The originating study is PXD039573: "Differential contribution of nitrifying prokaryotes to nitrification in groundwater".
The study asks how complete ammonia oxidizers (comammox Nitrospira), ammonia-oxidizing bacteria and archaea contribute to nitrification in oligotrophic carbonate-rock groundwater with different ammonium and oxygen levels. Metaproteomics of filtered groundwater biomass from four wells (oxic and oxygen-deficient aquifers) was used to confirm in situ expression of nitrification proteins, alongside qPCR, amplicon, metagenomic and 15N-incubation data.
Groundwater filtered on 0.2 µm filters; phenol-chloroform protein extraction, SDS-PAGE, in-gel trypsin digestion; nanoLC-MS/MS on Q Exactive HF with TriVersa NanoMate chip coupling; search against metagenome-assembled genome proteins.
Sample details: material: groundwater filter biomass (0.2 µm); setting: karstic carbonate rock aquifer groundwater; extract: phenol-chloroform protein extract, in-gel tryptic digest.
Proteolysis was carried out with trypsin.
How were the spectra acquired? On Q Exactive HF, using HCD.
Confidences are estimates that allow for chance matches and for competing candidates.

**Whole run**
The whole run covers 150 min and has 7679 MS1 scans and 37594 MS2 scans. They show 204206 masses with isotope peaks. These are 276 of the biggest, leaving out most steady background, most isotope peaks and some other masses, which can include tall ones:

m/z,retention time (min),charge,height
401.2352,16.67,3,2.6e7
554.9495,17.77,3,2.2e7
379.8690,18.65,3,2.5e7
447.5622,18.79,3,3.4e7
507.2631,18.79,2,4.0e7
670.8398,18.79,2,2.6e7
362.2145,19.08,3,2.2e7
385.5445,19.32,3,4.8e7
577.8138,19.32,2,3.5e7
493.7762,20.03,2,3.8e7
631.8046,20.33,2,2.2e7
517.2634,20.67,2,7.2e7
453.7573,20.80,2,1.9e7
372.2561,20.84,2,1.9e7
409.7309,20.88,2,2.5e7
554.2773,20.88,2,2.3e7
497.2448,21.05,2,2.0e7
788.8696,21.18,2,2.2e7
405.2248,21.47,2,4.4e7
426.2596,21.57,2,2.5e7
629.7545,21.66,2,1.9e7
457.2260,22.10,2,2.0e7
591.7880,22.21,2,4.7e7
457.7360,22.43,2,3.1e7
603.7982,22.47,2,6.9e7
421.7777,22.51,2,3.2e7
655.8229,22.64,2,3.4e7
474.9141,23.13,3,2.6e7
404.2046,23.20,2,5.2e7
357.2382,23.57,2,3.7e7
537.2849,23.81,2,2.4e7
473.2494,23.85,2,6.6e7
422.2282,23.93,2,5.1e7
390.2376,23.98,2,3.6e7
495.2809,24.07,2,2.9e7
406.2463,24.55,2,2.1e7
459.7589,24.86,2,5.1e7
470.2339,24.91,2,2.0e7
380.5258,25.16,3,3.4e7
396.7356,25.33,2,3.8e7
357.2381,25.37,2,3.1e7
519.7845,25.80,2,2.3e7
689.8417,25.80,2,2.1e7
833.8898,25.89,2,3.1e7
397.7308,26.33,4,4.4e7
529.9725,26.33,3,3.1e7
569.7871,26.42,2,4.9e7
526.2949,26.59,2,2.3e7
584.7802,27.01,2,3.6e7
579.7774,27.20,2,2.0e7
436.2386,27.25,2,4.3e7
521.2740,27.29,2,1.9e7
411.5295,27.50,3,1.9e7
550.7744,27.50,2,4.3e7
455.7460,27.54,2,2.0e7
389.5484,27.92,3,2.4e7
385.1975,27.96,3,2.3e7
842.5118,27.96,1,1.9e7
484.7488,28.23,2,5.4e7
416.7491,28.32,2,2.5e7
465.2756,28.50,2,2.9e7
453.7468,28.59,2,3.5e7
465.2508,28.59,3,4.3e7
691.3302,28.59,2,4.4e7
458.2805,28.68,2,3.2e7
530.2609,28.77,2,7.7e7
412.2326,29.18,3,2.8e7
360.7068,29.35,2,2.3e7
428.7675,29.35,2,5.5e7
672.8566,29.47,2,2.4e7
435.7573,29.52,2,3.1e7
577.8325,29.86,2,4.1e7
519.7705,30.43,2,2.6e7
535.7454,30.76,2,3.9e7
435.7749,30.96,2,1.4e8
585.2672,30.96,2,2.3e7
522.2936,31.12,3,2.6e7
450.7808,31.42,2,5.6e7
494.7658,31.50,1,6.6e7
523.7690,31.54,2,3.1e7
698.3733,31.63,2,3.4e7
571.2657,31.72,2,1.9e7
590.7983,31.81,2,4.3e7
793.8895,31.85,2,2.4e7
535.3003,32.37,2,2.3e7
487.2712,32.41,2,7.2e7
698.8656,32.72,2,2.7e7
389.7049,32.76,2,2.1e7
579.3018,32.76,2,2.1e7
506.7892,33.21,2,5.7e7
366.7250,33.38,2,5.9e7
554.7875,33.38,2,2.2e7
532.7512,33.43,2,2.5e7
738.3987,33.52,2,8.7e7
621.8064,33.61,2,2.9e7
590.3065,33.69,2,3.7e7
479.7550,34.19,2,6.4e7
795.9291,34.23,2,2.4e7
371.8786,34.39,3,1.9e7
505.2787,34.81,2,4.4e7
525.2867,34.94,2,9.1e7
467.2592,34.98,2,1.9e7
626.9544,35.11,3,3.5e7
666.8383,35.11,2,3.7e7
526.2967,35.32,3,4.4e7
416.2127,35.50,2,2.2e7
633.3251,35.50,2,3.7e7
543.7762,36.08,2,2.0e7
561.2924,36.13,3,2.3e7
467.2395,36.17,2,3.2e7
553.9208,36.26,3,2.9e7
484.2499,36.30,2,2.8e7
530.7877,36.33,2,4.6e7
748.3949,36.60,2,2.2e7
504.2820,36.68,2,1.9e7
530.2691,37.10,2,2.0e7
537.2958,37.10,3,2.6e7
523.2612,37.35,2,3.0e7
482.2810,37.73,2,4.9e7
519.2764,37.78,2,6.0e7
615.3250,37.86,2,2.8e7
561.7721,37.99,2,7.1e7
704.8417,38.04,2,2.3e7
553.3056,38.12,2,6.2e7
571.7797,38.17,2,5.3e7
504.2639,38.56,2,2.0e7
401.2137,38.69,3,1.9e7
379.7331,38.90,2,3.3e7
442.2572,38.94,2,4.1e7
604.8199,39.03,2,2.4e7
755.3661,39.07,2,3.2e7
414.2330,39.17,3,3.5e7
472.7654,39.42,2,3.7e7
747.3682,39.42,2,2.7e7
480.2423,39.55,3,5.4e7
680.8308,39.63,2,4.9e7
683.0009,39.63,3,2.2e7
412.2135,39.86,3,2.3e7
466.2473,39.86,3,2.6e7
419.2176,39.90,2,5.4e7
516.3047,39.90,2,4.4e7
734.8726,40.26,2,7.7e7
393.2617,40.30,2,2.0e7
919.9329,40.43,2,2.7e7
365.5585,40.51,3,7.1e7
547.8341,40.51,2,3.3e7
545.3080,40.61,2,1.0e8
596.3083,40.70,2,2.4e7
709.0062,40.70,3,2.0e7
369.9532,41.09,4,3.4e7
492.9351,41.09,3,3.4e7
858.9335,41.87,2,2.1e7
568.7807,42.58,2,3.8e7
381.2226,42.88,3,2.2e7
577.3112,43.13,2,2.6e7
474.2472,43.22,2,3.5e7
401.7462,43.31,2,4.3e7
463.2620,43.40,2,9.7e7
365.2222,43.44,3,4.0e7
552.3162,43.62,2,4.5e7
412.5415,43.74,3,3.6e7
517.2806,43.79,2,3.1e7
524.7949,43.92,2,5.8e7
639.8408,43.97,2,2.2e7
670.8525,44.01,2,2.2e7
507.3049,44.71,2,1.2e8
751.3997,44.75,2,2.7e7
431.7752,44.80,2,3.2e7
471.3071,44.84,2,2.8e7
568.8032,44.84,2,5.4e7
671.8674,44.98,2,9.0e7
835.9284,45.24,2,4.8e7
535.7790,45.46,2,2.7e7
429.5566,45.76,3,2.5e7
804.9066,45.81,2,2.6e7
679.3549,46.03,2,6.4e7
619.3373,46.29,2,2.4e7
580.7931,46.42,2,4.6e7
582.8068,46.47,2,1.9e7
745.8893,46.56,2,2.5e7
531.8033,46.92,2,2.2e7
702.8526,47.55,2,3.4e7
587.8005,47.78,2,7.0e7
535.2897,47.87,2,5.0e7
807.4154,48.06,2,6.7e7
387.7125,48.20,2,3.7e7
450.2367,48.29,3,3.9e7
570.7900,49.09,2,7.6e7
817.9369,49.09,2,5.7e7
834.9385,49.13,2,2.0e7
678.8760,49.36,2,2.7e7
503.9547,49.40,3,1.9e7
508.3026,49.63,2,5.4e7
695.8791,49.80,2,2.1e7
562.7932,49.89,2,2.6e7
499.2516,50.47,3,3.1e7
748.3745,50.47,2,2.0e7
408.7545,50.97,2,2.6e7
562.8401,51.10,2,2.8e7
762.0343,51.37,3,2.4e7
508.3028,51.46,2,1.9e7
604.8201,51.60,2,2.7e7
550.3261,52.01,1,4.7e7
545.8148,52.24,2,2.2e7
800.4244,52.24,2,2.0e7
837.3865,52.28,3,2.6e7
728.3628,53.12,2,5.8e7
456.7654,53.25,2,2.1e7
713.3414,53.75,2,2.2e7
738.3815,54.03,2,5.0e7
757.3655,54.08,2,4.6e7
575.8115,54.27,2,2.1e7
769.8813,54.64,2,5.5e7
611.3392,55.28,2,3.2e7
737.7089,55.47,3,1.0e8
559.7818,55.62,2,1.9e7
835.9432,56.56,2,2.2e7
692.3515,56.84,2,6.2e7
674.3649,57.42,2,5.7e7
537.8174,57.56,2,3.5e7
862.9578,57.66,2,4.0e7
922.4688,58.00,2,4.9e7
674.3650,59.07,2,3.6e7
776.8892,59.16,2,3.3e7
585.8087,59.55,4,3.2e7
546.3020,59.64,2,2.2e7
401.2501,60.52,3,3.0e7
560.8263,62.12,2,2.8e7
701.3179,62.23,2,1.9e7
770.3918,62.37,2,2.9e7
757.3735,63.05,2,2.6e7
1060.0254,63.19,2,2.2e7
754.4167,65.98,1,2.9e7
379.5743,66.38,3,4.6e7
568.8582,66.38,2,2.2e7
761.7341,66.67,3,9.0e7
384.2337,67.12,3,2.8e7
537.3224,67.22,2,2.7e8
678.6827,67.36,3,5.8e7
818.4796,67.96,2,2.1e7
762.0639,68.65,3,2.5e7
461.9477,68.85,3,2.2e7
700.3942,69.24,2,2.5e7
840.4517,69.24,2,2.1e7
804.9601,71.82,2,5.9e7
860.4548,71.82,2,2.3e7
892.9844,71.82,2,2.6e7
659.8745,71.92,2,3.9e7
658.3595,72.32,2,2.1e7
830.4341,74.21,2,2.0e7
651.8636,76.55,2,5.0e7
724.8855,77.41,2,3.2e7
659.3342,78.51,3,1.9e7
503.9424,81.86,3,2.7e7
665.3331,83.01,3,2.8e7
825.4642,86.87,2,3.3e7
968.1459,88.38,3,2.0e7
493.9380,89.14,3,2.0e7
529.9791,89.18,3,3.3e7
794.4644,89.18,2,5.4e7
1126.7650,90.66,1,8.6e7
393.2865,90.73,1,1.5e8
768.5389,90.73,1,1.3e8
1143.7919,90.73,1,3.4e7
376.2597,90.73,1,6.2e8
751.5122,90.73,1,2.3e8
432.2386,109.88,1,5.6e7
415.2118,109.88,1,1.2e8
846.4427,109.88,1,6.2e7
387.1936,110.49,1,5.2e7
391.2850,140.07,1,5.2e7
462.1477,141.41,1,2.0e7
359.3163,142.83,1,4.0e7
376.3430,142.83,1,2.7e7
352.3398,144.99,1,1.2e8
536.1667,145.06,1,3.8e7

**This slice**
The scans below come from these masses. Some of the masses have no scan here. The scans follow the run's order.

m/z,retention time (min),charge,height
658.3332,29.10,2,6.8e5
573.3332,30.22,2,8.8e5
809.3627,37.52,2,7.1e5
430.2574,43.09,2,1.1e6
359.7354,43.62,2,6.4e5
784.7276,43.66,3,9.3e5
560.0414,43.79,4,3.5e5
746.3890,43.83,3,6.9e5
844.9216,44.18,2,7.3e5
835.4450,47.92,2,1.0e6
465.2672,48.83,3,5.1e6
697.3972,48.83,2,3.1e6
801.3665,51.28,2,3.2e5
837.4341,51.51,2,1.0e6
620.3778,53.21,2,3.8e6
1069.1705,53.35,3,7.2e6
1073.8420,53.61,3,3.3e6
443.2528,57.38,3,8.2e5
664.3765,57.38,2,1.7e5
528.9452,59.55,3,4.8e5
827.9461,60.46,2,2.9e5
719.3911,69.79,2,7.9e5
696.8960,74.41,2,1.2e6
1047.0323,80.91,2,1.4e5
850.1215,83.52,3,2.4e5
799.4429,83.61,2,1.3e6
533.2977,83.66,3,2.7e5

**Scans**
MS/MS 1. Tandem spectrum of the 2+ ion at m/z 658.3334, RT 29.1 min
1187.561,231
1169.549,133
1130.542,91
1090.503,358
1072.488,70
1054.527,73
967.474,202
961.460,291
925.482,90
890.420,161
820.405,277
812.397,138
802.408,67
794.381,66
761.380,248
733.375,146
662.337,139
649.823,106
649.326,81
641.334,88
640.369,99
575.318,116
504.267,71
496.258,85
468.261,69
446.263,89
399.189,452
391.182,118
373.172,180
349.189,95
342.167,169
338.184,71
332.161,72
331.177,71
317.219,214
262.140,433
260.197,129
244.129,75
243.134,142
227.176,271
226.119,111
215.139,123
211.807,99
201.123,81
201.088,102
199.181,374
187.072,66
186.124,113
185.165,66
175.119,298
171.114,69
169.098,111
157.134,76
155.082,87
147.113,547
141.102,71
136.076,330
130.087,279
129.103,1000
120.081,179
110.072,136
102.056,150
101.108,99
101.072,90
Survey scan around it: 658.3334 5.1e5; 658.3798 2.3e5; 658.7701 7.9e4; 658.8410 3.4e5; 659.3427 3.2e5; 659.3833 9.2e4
Proposed peptide: KGYFSAGTIEDK (99%)
Identified fragments: a1 (101.108), imm(E) (102.056), imm(F) (120.081), y1-H2O (129.103), y1-NH3 (130.087), imm(Y) (136.076), y1 (147.113), b2-NH3 (169.098), b2 (186.124), int(TI) (215.139), int(IE) (243.134), y2-H2O (244.129), y2 (262.140), b3-H2O (331.177), b3-NH3 (332.161), b3 (349.189), y3-H2O (373.172), y3 (391.182), a4 (468.261), b4 (496.258), y4 (504.267), parent-H2O^2 (649.326), parent-NH3^2 (649.823), y6 (662.337), y7 (733.375), b8-H2O (794.381), b8 (812.397), y8 (820.405), b9 (925.482), y9 (967.474), b10 (1054.527), y10 (1130.542), b11 (1169.549), y11 (1187.561)

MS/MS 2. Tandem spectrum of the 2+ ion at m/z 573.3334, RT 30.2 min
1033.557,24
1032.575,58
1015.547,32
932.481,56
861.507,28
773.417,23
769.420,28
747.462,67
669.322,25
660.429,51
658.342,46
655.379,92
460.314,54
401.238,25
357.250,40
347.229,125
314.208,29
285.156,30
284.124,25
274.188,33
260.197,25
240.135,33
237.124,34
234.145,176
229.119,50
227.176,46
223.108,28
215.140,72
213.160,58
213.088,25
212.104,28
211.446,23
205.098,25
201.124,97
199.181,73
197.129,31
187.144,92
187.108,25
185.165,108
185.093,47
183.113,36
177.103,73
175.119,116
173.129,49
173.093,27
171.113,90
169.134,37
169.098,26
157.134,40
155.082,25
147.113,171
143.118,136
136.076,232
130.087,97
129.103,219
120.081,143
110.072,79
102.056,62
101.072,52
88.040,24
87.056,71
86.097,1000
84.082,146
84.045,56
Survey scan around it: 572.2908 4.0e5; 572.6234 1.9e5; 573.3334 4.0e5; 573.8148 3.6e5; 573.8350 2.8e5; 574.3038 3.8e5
Proposed peptide: LGNNSSLIISK (99%)
Identified fragments: imm(K-NH3) (84.082), imm(L/I) (86.097), imm(N) (87.056), y1-H2O (129.103), y1-NH3 (130.087), a2 (143.118), y1 (147.113), b2 (171.113), int(SL-CO) (173.129), int(SL-H2O) (183.113), int(LI-CO) (199.181), int(SL) (201.124), int(LI) (227.176), y2 (234.145), b3 (285.156), int(SLI) (314.208), y3 (347.229), int(SSLI) (401.238), y4 (460.314), y6 (660.429), b7-NH3 (669.322), y7 (747.462), y8 (861.507), y10-NH3 (1015.547), y10 (1032.575)

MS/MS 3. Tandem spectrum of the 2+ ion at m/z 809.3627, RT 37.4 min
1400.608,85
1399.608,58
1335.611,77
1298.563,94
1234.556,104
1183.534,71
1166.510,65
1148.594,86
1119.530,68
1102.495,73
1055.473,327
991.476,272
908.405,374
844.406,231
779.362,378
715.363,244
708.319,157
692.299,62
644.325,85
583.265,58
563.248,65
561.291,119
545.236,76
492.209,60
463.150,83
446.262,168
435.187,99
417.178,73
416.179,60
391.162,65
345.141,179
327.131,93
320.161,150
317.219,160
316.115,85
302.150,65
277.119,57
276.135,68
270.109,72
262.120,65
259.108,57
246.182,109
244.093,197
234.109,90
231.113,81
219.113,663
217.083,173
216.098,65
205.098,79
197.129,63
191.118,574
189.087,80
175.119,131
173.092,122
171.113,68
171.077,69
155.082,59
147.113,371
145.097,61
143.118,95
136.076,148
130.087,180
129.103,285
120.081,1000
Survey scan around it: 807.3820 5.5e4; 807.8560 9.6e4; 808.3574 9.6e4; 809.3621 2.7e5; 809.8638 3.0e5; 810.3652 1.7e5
Proposed peptide: FATDQFEAM(+15.99)DEAVK (75%)
Identified fragments: imm(F) (120.081), y1-H2O (129.103), y1-NH3 (130.087), int(AV-CO) (143.118), int(AT-CO) (145.097), y1 (147.113), int(AT-H2O) (155.082), int(AV) (171.113), int(AT) (173.092), int(TD-CO) (189.087), a2 (191.118), int(DQ-CO) (216.098), int(TD) (217.083), b2 (219.113), int(DQ) (244.093), y2 (246.182), int(FE-H2O) (259.108), int(QF) (276.135), int(FE) (277.119), b3-H2O (302.150), int(DEA) (316.115), y3 (317.219), b3 (320.161), int(TDQ-H2O) (327.131), int(TDQ) (345.141), int(DQF) (391.162), int(ATDQ) (416.179), b4-H2O (417.178), b4 (435.187), y4 (446.262), int(EAM(+15.99)D) (463.150), int(TDQF) (492.209), b5-H2O (545.236), y5 (561.291), b5 (563.248), y10-H2O^2 (583.265), y6-CH4SO (644.325), b6-H2O (692.299), y6 (708.319), y7-CH4SO (715.363), y7 (779.362), y8-CH4SO (844.406), y8 (908.405), y9-CH4SO (991.476), y9 (1055.473), y10-CH4SO (1119.530), y10-NH3 (1166.510), y10 (1183.534), y11-CH4SO (1234.556), y11 (1298.563), y12-CH4SO (1335.611), y12 (1399.608), y12+i (1400.608)

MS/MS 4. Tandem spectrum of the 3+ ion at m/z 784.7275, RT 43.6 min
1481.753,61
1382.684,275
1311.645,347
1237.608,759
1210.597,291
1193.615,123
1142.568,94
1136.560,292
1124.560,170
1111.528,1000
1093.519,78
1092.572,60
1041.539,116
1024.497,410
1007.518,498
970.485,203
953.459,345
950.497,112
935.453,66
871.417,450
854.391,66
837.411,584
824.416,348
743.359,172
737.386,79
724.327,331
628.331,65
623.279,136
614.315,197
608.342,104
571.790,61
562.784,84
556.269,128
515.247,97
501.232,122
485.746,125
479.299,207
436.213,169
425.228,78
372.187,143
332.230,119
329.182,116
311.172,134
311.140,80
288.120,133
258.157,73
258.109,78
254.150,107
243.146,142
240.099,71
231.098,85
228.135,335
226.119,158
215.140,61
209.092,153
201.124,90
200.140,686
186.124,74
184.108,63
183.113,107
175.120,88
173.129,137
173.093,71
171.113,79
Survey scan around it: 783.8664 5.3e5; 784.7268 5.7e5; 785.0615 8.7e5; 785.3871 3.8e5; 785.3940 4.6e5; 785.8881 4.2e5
Proposed peptide: NKEEIEQVATVSAESEEFGKK (99%)
Identified fragments: int(VA) (171.113), int(AT) (173.093), int(TV-CO) (173.129), int(TV-H2O) (183.113), int(GK) (186.124), int(QV-CO) (200.140), int(TV) (201.124), b2-NH3 (226.119), int(QV) (228.135), int(EQ-H2O) (240.099), b2 (243.146), int(EQ) (258.109), int(SAE) (288.120), y3 (332.230), b3 (372.187), b7^2 (436.213), y4 (479.299), b8^2 (485.746), b4 (501.232), y10^2 (556.269), b10-H2O^2 (562.784), b10^2 (571.790), y5 (608.342), b5 (614.315), y6 (737.386), b6 (743.359), y7 (824.416), b7-NH3 (854.391), b7 (871.417), y8-H2O (935.453), y8 (953.459), b8 (970.485), y9 (1024.497), y10-H2O (1093.519), y10 (1111.528), b10-H2O (1124.560), b10 (1142.568), y11 (1210.597), y12 (1311.645), y13 (1382.684), y14 (1481.753)

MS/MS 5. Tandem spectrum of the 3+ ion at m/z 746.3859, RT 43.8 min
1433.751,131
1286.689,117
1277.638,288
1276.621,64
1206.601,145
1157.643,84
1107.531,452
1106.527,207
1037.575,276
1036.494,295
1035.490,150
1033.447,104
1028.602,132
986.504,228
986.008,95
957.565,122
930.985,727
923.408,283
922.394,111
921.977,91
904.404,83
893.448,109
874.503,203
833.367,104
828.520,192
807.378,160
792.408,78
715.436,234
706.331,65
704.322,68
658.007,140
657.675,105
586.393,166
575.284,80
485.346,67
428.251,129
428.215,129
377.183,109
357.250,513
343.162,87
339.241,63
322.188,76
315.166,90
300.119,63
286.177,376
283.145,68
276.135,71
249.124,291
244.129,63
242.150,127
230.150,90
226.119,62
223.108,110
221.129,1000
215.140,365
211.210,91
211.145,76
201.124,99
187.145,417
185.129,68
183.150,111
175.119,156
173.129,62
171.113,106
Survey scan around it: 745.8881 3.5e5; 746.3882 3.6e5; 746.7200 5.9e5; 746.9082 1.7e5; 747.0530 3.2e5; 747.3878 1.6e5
Proposed peptide: TFQPSDKFEEAEIETKPIK (99%)
Identified fragments: a2 (221.129), b2 (249.124), int(PSD) (300.119), y3-H2O (339.241), y3 (357.250), b3 (377.183), int(PSDK) (428.215), y4 (485.346), int(PSDKF) (575.284), y5 (586.393), int(PSDKFE) (704.322), y6 (715.436), y7 (828.520), y16-H2O^2 (921.977), y16^2 (930.985), y8 (957.565), y17-H2O^2 (986.008), y17-NH3^2 (986.504), y9 (1028.602), y10 (1157.643), y11 (1286.689), y12 (1433.751)

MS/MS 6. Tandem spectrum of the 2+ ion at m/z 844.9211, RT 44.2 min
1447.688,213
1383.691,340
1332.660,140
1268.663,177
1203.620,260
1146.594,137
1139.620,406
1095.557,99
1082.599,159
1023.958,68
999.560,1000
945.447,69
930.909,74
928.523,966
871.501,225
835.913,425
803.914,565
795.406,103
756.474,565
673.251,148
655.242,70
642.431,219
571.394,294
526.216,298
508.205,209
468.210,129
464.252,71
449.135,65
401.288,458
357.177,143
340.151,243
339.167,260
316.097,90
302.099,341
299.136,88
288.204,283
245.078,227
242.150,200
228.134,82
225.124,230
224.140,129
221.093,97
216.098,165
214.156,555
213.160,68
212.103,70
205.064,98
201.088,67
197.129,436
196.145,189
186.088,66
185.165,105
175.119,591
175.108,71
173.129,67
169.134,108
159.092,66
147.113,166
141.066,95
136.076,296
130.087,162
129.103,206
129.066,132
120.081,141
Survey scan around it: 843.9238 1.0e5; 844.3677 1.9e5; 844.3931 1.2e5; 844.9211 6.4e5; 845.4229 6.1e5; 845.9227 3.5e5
Proposed peptide: QLDEGM(+15.99)AGDNAGILLR (99%)
Identified fragments: int(AG) (129.066), y1 (175.119), int(NA) (186.088), int(GM(+15.99)) (205.064), a2 (214.156), b2-H2O (224.140), b2-NH3 (225.124), b2 (242.150), int(DE) (245.078), y2 (288.204), int(DEG) (302.099), b3-H2O (339.167), b3-NH3 (340.151), b3 (357.177), y3 (401.288), int(DEGM(+15.99)) (449.135), b4-H2O (468.210), b5-NH3 (526.216), y5 (571.394), y6 (642.431), b6-NH3 (673.251), y7 (756.474), parent-H2O^2 (835.913), y8 (871.501), y9 (928.523), y10 (999.560), y11-CH4SO (1082.599), y12-CH4SO (1139.620), y11 (1146.594), y12 (1203.620), y13-CH4SO (1268.663), y13 (1332.660), y14-CH4SO (1383.691), y14 (1447.688)

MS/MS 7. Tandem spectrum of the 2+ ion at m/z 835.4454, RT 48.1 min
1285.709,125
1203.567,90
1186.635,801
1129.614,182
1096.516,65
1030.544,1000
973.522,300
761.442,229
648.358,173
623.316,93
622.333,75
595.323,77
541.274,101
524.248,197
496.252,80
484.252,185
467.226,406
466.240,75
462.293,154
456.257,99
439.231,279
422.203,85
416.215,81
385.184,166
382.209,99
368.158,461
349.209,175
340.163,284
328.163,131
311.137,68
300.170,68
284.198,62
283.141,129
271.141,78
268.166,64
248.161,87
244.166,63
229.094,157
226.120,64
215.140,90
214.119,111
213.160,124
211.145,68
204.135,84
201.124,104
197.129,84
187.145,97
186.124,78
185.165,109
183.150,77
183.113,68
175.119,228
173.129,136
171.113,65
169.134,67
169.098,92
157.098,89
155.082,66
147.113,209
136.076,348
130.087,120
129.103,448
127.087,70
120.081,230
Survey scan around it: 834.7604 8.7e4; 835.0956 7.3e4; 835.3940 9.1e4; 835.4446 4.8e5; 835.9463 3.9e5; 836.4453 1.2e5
Proposed peptide: GVGGNVGVGPDLGEITTK (99%)
Identified fragments: int(GP-CO) (127.087), a2 (129.103), y1-NH3 (130.087), y1 (147.113), int(GP) (155.082), b2 (157.098), int(LG) (171.113), a3 (186.124), int(IT-CO) (187.145), int(IT-H2O) (197.129), b3 (214.119), int(IT) (215.140), int(GGN) (229.094), y2 (248.161), b4 (271.141), int(VGGN) (328.163), y3 (349.209), b5-NH3 (368.158), b5 (385.184), a6 (456.257), y4 (462.293), b6-H2O (466.240), b6-NH3 (467.226), b6 (484.252), b7-NH3 (524.248), b7 (541.274), b8-H2O (622.333), b8-NH3 (623.316), y6 (648.358), y7 (761.442), y9 (973.522), y10 (1030.544), y11 (1129.614), y12 (1186.635), y13 (1285.709)

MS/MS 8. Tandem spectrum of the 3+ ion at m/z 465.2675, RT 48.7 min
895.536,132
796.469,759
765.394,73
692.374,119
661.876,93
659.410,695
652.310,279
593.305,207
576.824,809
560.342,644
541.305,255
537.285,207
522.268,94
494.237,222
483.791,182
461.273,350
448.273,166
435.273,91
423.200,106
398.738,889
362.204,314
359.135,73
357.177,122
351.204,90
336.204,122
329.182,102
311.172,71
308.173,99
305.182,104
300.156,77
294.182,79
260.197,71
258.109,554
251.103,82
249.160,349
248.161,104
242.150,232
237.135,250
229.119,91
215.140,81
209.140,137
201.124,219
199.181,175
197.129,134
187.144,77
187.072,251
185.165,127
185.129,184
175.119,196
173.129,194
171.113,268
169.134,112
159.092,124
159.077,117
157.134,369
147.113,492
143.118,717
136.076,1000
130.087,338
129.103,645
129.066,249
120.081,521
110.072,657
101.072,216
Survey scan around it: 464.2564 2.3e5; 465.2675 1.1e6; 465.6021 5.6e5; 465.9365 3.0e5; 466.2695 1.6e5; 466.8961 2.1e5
Proposed peptide: AGIADAVHVVVGGTK (99%)
Identified fragments: a2 (101.072), imm(H) (110.072), b2 (129.066), y1-H2O (129.103), y1-NH3 (130.087), int(GI-CO) (143.118), y1 (147.113), int(IA-CO) (157.134), int(GT) (159.077), int(GI) (171.113), int(IA) (185.129), int(AD) (187.072), int(VH-CO) (209.140), int(VH) (237.135), b3 (242.150), y2 (248.161), int(ADA) (258.109), int(IAD) (300.156), y3 (305.182), int(AVH) (308.173), int(VHV) (336.204), int(GIAD) (357.177), y4 (362.204), y8^2 (398.738), int(DAVH) (423.200), int(VHVV) (435.273), y9^2 (448.273), y5 (461.273), y10^2 (483.791), y11^2 (541.305), y6 (560.342), y12^2 (576.824), y7 (659.410), y14^2 (661.876), y8 (796.469), y9 (895.536)

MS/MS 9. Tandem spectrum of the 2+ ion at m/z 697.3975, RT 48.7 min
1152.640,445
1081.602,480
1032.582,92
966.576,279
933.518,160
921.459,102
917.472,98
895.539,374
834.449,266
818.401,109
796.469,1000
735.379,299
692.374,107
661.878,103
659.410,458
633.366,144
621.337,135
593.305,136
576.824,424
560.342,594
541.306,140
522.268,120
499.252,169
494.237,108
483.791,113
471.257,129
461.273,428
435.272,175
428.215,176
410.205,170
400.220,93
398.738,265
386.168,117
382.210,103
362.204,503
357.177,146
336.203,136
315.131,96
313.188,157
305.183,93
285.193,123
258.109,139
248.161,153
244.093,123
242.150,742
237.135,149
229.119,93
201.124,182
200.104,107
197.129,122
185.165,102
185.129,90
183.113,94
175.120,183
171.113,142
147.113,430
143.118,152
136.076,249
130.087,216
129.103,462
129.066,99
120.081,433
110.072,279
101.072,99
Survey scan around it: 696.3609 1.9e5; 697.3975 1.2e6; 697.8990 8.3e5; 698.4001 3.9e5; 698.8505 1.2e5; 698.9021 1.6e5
Same neutral mass as scan 8, in a different charge state and at about the same time. The peaks in common include that scan's y7, y8, y8^2, y9, y10^2, y11^2, y12^2 and y14^2.
Proposed peptide: AGIADAVHVVVGGTK (99%)
Identified fragments: a2 (101.072), imm(H) (110.072), b2 (129.066), y1-H2O (129.103), y1-NH3 (130.087), int(GI-CO) (143.118), y1 (147.113), int(GI) (171.113), int(IA) (185.129), int(VH) (237.135), b3 (242.150), y2 (248.161), int(ADA) (258.109), a4 (285.193), y3 (305.183), b4 (313.188), int(VHV) (336.203), int(GIAD) (357.177), y4 (362.204), y8^2 (398.738), a5 (400.220), b5-H2O (410.205), b5 (428.215), int(VHVV) (435.272), y5 (461.273), a6 (471.257), y10^2 (483.791), b6 (499.252), y11^2 (541.306), y6 (560.342), y12^2 (576.824), y13^2 (633.366), y7 (659.410), y14^2 (661.878), b8 (735.379), y8 (796.469), b9 (834.449), y9 (895.539), b10 (933.518), y10 (966.576), b11 (1032.582), y11 (1081.602), y12 (1152.640)

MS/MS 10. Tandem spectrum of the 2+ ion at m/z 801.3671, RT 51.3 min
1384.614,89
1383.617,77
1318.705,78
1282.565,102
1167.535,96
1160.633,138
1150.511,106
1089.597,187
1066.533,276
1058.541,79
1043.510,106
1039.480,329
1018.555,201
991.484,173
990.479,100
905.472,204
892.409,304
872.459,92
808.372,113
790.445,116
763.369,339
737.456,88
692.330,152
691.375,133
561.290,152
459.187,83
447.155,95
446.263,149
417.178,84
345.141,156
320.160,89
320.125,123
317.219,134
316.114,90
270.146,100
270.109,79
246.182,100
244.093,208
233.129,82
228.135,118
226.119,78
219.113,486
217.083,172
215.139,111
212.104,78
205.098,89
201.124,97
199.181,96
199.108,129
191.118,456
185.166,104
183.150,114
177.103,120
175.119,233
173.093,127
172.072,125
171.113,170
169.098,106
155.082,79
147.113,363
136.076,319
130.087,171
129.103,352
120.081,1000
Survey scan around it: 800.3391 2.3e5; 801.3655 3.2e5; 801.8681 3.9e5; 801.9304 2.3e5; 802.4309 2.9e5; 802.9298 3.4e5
Proposed peptide: FATDQFEAMDEAVK (75%)
Identified fragments: imm(F) (120.081), y1-H2O (129.103), y1-NH3 (130.087), y1 (147.113), int(AT-H2O) (155.082), int(AV) (171.113), int(AT) (173.093), a2 (191.118), int(TD) (217.083), b2 (219.113), int(DQ) (244.093), y2 (246.182), int(DEA) (316.114), y3 (317.219), b3 (320.160), int(TDQ) (345.141), b4-H2O (417.178), y4 (446.263), int(EAMD) (447.155), y5 (561.290), y6 (692.330), y7 (763.369), y8 (892.409), y9 (1039.480), y10-NH3 (1150.511), y10 (1167.535), y11 (1282.565), y12 (1383.617), y12+i (1384.614)

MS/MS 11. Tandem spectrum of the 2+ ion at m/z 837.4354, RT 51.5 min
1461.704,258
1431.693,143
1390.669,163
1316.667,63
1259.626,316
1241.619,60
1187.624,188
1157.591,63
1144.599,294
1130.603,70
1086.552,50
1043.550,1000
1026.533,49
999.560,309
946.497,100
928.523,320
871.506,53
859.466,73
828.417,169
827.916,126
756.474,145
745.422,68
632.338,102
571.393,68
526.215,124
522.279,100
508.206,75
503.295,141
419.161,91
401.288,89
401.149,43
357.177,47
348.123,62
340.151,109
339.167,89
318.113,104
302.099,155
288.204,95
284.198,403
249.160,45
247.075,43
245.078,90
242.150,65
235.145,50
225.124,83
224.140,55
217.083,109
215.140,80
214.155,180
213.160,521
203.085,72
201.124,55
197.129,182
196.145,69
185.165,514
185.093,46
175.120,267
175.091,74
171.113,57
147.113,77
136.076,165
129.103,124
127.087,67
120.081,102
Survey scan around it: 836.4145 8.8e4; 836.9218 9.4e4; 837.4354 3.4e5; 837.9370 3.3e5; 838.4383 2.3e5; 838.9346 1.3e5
Proposed peptide: QLDEGMAGDNAGILLR as its M+1 isotope (90%)
Identified fragments: y1 (175.120), a2 (214.155), b2-H2O (224.140), b2-NH3 (225.124), b2 (242.150), int(GIL) (284.198), y2 (288.204), int(DEG) (302.099), int(EGM) (318.113), b3-H2O (339.167), b3-NH3 (340.151), b3 (357.177), y3 (401.288), b5-NH3 (526.215), y5 (571.393), y7 (756.474), parent-H2O^2 (827.916), parent-H2O^2+i (828.417), y8 (871.506), y9 (928.523), y10 (999.560), y11 (1130.603), y12 (1187.624), y13 (1316.667), y14 (1431.693)

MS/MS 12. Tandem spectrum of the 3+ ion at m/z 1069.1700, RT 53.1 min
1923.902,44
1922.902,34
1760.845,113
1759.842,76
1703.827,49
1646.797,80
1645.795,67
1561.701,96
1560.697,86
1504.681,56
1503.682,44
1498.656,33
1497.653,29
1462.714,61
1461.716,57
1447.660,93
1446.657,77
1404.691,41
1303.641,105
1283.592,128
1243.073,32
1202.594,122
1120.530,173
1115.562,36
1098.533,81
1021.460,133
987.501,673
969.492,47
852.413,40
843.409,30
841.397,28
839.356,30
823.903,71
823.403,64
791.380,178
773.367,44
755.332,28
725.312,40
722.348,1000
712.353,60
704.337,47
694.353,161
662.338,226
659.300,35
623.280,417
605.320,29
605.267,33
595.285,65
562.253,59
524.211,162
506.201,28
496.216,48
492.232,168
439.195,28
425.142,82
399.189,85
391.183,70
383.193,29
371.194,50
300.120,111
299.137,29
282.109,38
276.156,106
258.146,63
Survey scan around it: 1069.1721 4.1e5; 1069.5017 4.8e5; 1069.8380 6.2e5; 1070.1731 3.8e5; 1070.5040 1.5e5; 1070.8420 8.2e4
Proposed peptide: HGDDVVVPSDVYYGGPSGTTSQPVEGLTDEK (99%)
Identified fragments: y2-H2O (258.146), y2 (276.156), int(PSD-H2O) (282.109), int(GGPS) (299.137), int(PSD) (300.120), int(PVEG) (383.193), y3 (391.183), int(VPSD) (399.189), b4 (425.142), y4 (492.232), a5 (496.216), b5-H2O (506.201), b5 (524.211), int(PSDVY) (562.253), a6 (595.285), b6-H2O (605.267), y5 (605.320), b6 (623.280), y6 (662.338), a7 (694.353), b7-H2O (704.337), b7 (722.348), int(PSDVYY) (725.312), y7-H2O (773.367), y7 (791.380), y16^2 (823.403), y16^2+i (823.903), y9-H2O (969.492), y9 (987.501), b10 (1021.460), y10-NH3 (1098.533), y10 (1115.562), b11 (1120.530), y11 (1202.594), b12 (1283.592), y12 (1303.641), y13 (1404.691), b13 (1446.657), b13+i (1447.660), y14 (1461.716), y14+i (1462.714), b14 (1503.682), b14+i (1504.681), b15 (1560.697), b15+i (1561.701), y16 (1645.795), y16+i (1646.797), y18 (1759.842), y18+i (1760.845), y19 (1922.902), y19+i (1923.902)

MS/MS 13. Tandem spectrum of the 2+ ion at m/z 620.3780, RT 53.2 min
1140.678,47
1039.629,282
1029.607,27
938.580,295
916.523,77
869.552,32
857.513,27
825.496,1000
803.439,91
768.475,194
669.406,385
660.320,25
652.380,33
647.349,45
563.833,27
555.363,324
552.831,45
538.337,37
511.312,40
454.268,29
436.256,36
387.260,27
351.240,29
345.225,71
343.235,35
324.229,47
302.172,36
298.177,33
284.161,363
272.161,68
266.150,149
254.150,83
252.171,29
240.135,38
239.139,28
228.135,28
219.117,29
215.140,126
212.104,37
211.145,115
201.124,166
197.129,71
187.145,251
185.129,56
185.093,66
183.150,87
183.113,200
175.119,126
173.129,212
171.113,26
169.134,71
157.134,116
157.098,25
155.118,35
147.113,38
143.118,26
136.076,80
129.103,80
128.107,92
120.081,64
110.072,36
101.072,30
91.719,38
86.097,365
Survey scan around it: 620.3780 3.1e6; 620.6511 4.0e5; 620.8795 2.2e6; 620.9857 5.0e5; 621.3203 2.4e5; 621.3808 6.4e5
Proposed peptide: VTTLGVNPLGIR (99%)
Identified fragments: imm(L/I) (86.097), int(GV-CO) (129.103), int(LG-CO) (143.118), int(GV) (157.098), int(LG) (171.113), a2 (173.129), y1 (175.119), b2-H2O (183.113), int(PL-CO) (183.150), int(TL-CO) (187.145), int(TL-H2O) (197.129), b2 (201.124), int(PL) (211.145), int(NP) (212.104), int(TL) (215.140), int(TLG-H2O) (254.150), int(TLG) (272.161), b3-H2O (284.161), b3 (302.172), y3 (345.225), b5-H2O (454.268), y10-H2O^2 (511.312), y5-NH3 (538.337), y5 (555.363), y6-NH3 (652.380), y6 (669.406), y7 (768.475), y8 (825.496), y9 (938.580), y10 (1039.629), y11 (1140.678)

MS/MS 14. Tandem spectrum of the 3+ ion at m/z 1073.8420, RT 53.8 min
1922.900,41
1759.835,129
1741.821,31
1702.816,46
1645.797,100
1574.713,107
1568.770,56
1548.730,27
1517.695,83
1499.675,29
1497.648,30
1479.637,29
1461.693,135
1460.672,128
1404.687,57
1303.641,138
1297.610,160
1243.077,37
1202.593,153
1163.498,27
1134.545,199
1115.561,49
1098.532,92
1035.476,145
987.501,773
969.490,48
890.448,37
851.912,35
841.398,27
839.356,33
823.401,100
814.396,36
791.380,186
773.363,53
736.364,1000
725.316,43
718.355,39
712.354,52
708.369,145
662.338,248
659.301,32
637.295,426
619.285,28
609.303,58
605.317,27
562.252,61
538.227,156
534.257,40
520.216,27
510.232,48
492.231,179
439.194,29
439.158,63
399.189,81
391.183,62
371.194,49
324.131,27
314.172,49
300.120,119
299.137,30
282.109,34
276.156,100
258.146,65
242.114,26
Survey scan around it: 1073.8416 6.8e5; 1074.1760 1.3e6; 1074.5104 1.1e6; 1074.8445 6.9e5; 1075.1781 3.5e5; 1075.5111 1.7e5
Proposed peptide: no confident match

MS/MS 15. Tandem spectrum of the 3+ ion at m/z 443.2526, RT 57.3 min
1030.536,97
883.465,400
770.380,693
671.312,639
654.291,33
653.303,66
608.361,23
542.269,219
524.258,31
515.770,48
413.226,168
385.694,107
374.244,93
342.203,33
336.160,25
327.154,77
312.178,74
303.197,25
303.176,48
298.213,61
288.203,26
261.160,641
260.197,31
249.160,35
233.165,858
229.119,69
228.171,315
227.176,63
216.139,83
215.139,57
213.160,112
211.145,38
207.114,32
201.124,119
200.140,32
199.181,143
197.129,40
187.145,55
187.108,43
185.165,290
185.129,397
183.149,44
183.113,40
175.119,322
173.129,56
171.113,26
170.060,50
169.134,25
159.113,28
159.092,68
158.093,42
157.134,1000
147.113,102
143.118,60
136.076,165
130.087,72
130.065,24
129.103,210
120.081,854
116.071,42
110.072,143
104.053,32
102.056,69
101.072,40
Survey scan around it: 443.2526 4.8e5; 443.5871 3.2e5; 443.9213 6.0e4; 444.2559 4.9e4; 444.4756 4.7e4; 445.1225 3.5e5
Proposed peptide: ALLFLVEETHR (99%)
Identified fragments: imm(E) (102.056), imm(H) (110.072), imm(F) (120.081), a2 (157.134), y1-NH3 (158.093), y1 (175.119), b2 (185.129), int(LV-CO) (185.165), int(LL-CO) (199.181), int(VE-CO) (201.124), y3^2 (207.114), int(LV) (213.160), int(LL) (227.176), int(VE) (229.119), int(LF-CO) (233.165), int(LF) (261.160), b3 (298.213), y2 (312.178), y5-H2O^2 (327.154), y5^2 (336.160), int(LVE) (342.203), int(LLF) (374.244), y6^2 (385.694), y3 (413.226), y8^2 (515.770), y4-H2O (524.258), y4 (542.269), y5-H2O (653.303), y5-NH3 (654.291), y5 (671.312), y6 (770.380), y7 (883.465), y8 (1030.536)

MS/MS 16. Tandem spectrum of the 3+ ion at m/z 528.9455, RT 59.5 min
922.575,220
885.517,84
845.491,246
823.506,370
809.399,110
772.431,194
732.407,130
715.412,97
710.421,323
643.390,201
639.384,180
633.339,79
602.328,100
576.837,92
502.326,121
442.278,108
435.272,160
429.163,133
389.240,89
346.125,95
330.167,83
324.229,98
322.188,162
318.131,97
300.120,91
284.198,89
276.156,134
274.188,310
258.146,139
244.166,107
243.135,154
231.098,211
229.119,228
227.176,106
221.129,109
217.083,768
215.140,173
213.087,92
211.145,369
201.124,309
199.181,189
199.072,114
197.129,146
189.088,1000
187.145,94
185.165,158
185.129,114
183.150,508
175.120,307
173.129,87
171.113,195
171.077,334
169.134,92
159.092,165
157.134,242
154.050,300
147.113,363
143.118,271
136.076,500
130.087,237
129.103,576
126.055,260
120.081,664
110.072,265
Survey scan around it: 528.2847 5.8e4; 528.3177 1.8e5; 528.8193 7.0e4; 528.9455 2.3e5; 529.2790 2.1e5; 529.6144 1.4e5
Proposed peptide: SETDTEVLAHLIEK (99%)
Identified fragments: imm(H) (110.072), y1-H2O (129.103), y1-NH3 (130.087), y1 (147.113), a2 (189.088), b2-H2O (199.072), b2 (217.083), y2-H2O (258.146), y2 (276.156), int(VLA) (284.198), b3-H2O (300.120), b3 (318.131), int(LAH) (322.188), int(TEV) (330.167), int(ETD) (346.125), y3 (389.240), int(LAHL) (435.272), y4 (502.326), y10^2 (576.837), y5 (639.384), y6 (710.421), y7 (823.506), y8 (922.575)

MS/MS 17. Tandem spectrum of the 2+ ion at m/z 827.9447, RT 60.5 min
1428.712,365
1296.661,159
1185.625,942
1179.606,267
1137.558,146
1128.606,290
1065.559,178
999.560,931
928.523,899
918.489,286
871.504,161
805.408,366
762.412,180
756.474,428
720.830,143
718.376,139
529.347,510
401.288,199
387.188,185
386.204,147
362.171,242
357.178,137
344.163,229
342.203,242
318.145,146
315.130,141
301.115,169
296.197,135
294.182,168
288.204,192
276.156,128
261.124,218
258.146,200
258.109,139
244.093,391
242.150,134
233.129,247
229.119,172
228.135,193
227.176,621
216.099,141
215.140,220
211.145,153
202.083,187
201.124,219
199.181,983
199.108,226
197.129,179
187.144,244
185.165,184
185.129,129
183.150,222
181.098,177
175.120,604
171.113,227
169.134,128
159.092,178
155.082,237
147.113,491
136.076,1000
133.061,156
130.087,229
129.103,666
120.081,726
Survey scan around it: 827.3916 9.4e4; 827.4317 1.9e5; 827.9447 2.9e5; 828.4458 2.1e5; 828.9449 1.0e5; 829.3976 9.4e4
Proposed peptide: LLDQGEAGDNIGALLR (99%)
Identified fragments: y1 (175.120), a2 (199.181), b2 (227.176), int(IGA) (242.150), int(AGD) (244.093), int(GEA) (258.109), y2 (288.204), int(DQG) (301.115), int(QGE) (315.130), b3 (342.203), int(LDQ) (357.178), y3 (401.288), y5 (529.347), y7 (756.474), y8 (871.504), y9 (928.523), y10 (999.560), y11 (1128.606), y12 (1185.625), y13-NH3 (1296.661), y14 (1428.712)

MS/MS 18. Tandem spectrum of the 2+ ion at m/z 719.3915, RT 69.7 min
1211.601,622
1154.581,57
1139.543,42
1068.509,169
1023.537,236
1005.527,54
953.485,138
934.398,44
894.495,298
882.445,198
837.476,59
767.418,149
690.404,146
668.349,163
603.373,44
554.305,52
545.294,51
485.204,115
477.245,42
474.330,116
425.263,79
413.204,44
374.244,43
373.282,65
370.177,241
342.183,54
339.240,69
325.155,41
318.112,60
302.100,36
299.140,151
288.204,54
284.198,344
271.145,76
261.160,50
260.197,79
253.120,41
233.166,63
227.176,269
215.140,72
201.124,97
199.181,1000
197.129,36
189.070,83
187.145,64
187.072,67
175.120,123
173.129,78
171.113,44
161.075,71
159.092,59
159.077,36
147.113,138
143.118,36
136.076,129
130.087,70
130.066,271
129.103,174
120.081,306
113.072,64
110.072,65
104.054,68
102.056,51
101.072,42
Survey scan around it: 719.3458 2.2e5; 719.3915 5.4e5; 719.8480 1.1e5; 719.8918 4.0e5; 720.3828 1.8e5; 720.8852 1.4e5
Proposed peptide: LIGMEGFSETILK (99%)
Identified fragments: imm(E) (102.056), imm(M) (104.054), imm(F) (120.081), y1-H2O (129.103), y1-NH3 (130.087), int(IG-CO) (143.118), y1 (147.113), int(EG-CO) (159.077), int(GM-CO) (161.075), int(IG) (171.113), int(EG) (187.072), int(TI-CO) (187.145), int(GM) (189.070), int(TI-H2O) (197.129), a2 (199.181), int(TI) (215.140), b2 (227.176), y2 (260.197), b3 (284.198), int(GME) (318.112), y3 (373.282), y4 (474.330), y5 (603.373), y6 (690.404), y7 (837.476), y8 (894.495), y9-H2O (1005.527), y9 (1023.537), y10 (1154.581), y11 (1211.601)

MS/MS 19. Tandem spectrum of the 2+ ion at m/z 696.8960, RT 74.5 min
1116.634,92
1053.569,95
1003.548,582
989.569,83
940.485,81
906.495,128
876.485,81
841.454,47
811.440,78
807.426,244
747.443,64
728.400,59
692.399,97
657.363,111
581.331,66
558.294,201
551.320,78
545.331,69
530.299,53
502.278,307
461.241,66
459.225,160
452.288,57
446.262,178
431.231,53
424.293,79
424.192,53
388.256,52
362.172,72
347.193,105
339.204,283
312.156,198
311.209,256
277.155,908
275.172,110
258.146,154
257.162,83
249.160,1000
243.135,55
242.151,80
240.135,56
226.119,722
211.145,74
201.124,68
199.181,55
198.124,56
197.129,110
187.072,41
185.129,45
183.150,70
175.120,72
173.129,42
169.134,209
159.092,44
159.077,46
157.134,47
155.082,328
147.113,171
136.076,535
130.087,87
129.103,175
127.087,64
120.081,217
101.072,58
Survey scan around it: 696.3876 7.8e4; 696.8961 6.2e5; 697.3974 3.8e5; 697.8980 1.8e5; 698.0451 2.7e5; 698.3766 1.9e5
Proposed peptide: LYLPVDFVVAEK (99%)
Identified fragments: imm(F) (120.081), y1-H2O (129.103), y1-NH3 (130.087), imm(Y) (136.076), y1 (147.113), int(PV-CO) (169.134), int(LP-CO) (183.150), int(PV) (197.129), int(LP) (211.145), a2 (249.160), y2-H2O (258.146), b2 (277.155), int(PVD) (312.156), y3 (347.193), int(VDF) (362.172), y4 (446.262), int(PVDF) (459.225), int(VDFV) (461.241), y9^2 (502.278), y5 (545.331), int(PVDFV) (558.294), int(PVDFVV) (657.363), y6 (692.399), y7 (807.426), y8 (906.495), y9 (1003.548), y10 (1116.634)

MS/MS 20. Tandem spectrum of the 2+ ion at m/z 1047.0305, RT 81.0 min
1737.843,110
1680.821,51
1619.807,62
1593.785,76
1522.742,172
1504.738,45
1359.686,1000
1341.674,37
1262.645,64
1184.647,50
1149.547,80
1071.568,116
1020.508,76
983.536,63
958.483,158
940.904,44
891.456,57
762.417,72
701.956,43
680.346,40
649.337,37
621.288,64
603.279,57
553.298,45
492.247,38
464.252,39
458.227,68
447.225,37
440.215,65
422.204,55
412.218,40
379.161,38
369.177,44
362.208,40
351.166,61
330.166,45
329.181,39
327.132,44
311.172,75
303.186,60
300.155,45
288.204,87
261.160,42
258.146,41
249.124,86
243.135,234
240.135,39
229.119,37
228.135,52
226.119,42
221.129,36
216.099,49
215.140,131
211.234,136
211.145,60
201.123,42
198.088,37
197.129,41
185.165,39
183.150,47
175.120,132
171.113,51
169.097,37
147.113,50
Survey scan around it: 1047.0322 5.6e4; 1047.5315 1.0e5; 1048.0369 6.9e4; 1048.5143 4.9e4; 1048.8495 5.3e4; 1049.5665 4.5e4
Proposed peptide: IEIGSAYPLEEELTMEIR (99%)
Identified fragments: int(IG) (171.113), y1 (175.120), int(PL-CO) (183.150), int(GSA-H2O) (198.088), int(PL) (211.145), a2 (215.140), int(GSA) (216.099), int(IGS-H2O) (240.135), b2 (243.135), int(IGS) (258.146), y2 (288.204), int(EIG) (300.155), int(IGSA) (329.181), int(GSAY) (379.161), b6-H2O (553.298), y5 (649.337), y11^2 (680.346), y6 (762.417), y7 (891.456), y8 (1020.508), y9 (1149.547), y10 (1262.645), y11-H2O (1341.674), y11 (1359.686), y12-H2O (1504.738), y12 (1522.742), y13 (1593.785), y14 (1680.821), y15 (1737.843)

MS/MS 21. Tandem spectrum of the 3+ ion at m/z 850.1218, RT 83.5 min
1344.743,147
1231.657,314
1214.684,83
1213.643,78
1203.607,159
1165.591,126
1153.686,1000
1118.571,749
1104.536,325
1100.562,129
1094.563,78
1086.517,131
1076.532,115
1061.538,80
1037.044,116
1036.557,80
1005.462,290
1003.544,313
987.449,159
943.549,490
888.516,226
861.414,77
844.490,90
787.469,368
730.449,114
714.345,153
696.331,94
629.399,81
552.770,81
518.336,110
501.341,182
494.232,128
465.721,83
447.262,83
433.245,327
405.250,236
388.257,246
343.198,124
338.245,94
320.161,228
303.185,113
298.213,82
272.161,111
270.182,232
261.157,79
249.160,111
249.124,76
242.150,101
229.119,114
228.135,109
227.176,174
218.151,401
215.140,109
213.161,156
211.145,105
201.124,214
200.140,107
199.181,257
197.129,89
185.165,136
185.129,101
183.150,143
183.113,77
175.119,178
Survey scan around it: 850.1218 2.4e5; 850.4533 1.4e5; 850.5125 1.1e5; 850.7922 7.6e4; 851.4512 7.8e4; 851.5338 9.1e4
Proposed peptide: TGLANDAAFAGVVLLDETGTQLGIAK as its M+3 isotope (85%)
Identified fragments: y2-H2O (200.140), y2-NH3 (201.124), y2 (218.151), int(AGV) (228.135), int(GLA) (242.150), b3 (272.161), b4 (343.198), y4 (388.257), y5 (501.341), y6 (629.399), b8-H2O (696.331), b8 (714.345), y7 (730.449), y8 (787.469), b9 (861.414), y9 (888.516), y21-NH3^2 (1036.557), y25-H2O^2 (1213.643)

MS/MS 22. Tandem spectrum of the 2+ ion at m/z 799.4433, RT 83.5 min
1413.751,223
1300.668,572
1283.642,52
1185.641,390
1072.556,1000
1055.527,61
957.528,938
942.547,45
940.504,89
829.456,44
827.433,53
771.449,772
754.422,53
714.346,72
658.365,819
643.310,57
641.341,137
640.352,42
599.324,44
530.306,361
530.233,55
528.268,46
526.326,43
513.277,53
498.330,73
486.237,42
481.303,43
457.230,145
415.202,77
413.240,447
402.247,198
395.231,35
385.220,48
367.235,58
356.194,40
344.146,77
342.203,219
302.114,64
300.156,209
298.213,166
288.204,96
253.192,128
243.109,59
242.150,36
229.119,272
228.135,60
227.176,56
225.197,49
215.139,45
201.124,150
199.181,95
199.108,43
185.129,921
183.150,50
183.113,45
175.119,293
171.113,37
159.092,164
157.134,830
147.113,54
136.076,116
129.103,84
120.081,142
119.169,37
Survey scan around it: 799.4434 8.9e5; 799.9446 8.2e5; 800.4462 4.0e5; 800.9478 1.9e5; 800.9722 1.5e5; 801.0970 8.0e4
Proposed peptide: ALLDLDWLQQNIR (99%)
Identified fragments: a2 (157.134), imm(W) (159.092), y1 (175.119), b2 (185.129), int(LL-CO) (199.181), int(LD-CO) (201.124), int(LL) (227.176), int(NI) (228.135), int(LD) (229.119), int(LQ) (242.150), int(QN) (243.109), y2 (288.204), b3 (298.213), int(DW) (302.114), int(LLD) (342.203), int(DLD) (344.146), int(QNI) (356.194), y3-NH3 (385.220), b4-H2O (395.231), y3 (402.247), b4 (413.240), int(LDW) (415.202), int(LDLD) (457.230), a5 (498.330), y4-NH3 (513.277), b5 (526.326), y8-NH3^2 (528.268), y4 (530.306), y5 (658.365), y6-NH3 (754.422), y6 (771.449), b7 (827.433), y7 (957.528), y8-NH3 (1055.527), y8 (1072.556), y9 (1185.641), y10-NH3 (1283.642), y10 (1300.668), y11 (1413.751)

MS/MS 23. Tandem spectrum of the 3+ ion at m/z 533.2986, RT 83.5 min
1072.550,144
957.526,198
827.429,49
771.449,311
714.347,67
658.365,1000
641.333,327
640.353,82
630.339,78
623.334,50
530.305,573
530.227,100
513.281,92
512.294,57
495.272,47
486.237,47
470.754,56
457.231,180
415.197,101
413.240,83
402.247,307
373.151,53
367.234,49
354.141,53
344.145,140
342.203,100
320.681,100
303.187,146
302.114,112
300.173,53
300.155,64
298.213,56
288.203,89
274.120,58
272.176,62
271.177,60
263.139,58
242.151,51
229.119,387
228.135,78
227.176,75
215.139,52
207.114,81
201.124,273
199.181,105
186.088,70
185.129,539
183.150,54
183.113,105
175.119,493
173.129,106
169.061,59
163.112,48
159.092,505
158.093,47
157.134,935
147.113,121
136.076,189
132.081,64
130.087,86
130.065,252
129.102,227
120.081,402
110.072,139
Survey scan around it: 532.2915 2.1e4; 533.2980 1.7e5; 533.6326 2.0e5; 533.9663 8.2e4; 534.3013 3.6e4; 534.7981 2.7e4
Same neutral mass as scan 22, at another charge and at about the same time. Recurring here: scan 22's y1, y2, y3, y4, y5, y6, y7 and y8.
Proposed peptide: ALLDLDWLQQNIR (99%)
Identified fragments: a2 (157.134), y1-NH3 (158.093), imm(W) (159.092), y1 (175.119), b2 (185.129), int(LL-CO) (199.181), int(LD-CO) (201.124), int(LL) (227.176), int(NI) (228.135), int(LD) (229.119), int(LQ) (242.151), y2-NH3 (271.177), int(WL-CO) (272.176), int(DW-CO) (274.120), y2 (288.203), b3 (298.213), int(WL) (300.173), int(DW) (302.114), int(LLD) (342.203), int(DLD) (344.145), y3 (402.247), b4 (413.240), int(LDW) (415.197), int(LDLD) (457.231), y7-NH3^2 (470.754), y4-H2O (512.294), y4-NH3 (513.281), int(DLDW) (530.227), y4 (530.305), y5-NH3 (641.333), y5 (658.365), y6 (771.449), b7 (827.429), y7 (957.526), y8 (1072.550)

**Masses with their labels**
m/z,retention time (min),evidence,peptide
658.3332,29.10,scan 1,KGYFSAGTIEDK
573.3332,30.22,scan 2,LGNNSSLIISK
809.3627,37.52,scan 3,FATDQFEAM(+15.99)DEAVK (uncertain)
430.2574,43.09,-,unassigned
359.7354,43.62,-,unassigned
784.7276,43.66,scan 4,NKEEIEQVATVSAESEEFGKK
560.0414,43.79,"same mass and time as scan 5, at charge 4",TFQPSDKFEEAEIETKPIK
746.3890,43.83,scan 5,TFQPSDKFEEAEIETKPIK
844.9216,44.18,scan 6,QLDEGM(+15.99)AGDNAGILLR
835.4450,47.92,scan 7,GVGGNVGVGPDLGEITTK
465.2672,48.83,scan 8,AGIADAVHVVVGGTK
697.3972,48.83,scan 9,AGIADAVHVVVGGTK
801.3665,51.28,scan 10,FATDQFEAMDEAVK (uncertain)
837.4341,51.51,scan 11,QLDEGMAGDNAGILLR as its M+1 isotope
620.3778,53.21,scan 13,VTTLGVNPLGIR
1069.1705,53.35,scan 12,HGDDVVVPSDVYYGGPSGTTSQPVEGLTDEK
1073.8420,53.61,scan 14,unassigned
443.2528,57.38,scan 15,ALLFLVEETHR
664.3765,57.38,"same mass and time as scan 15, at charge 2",ALLFLVEETHR
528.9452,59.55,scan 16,SETDTEVLAHLIEK
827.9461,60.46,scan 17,LLDQGEAGDNIGALLR
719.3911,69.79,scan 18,LIGMEGFSETILK
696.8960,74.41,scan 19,LYLPVDFVVAEK
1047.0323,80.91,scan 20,IEIGSAYPLEEELTMEIR
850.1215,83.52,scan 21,TGLANDAAFAGVVLLDETGTQLGIAK as its M+3 isotope
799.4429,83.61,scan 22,ALLDLDWLQQNIR
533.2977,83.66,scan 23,ALLDLDWLQQNIR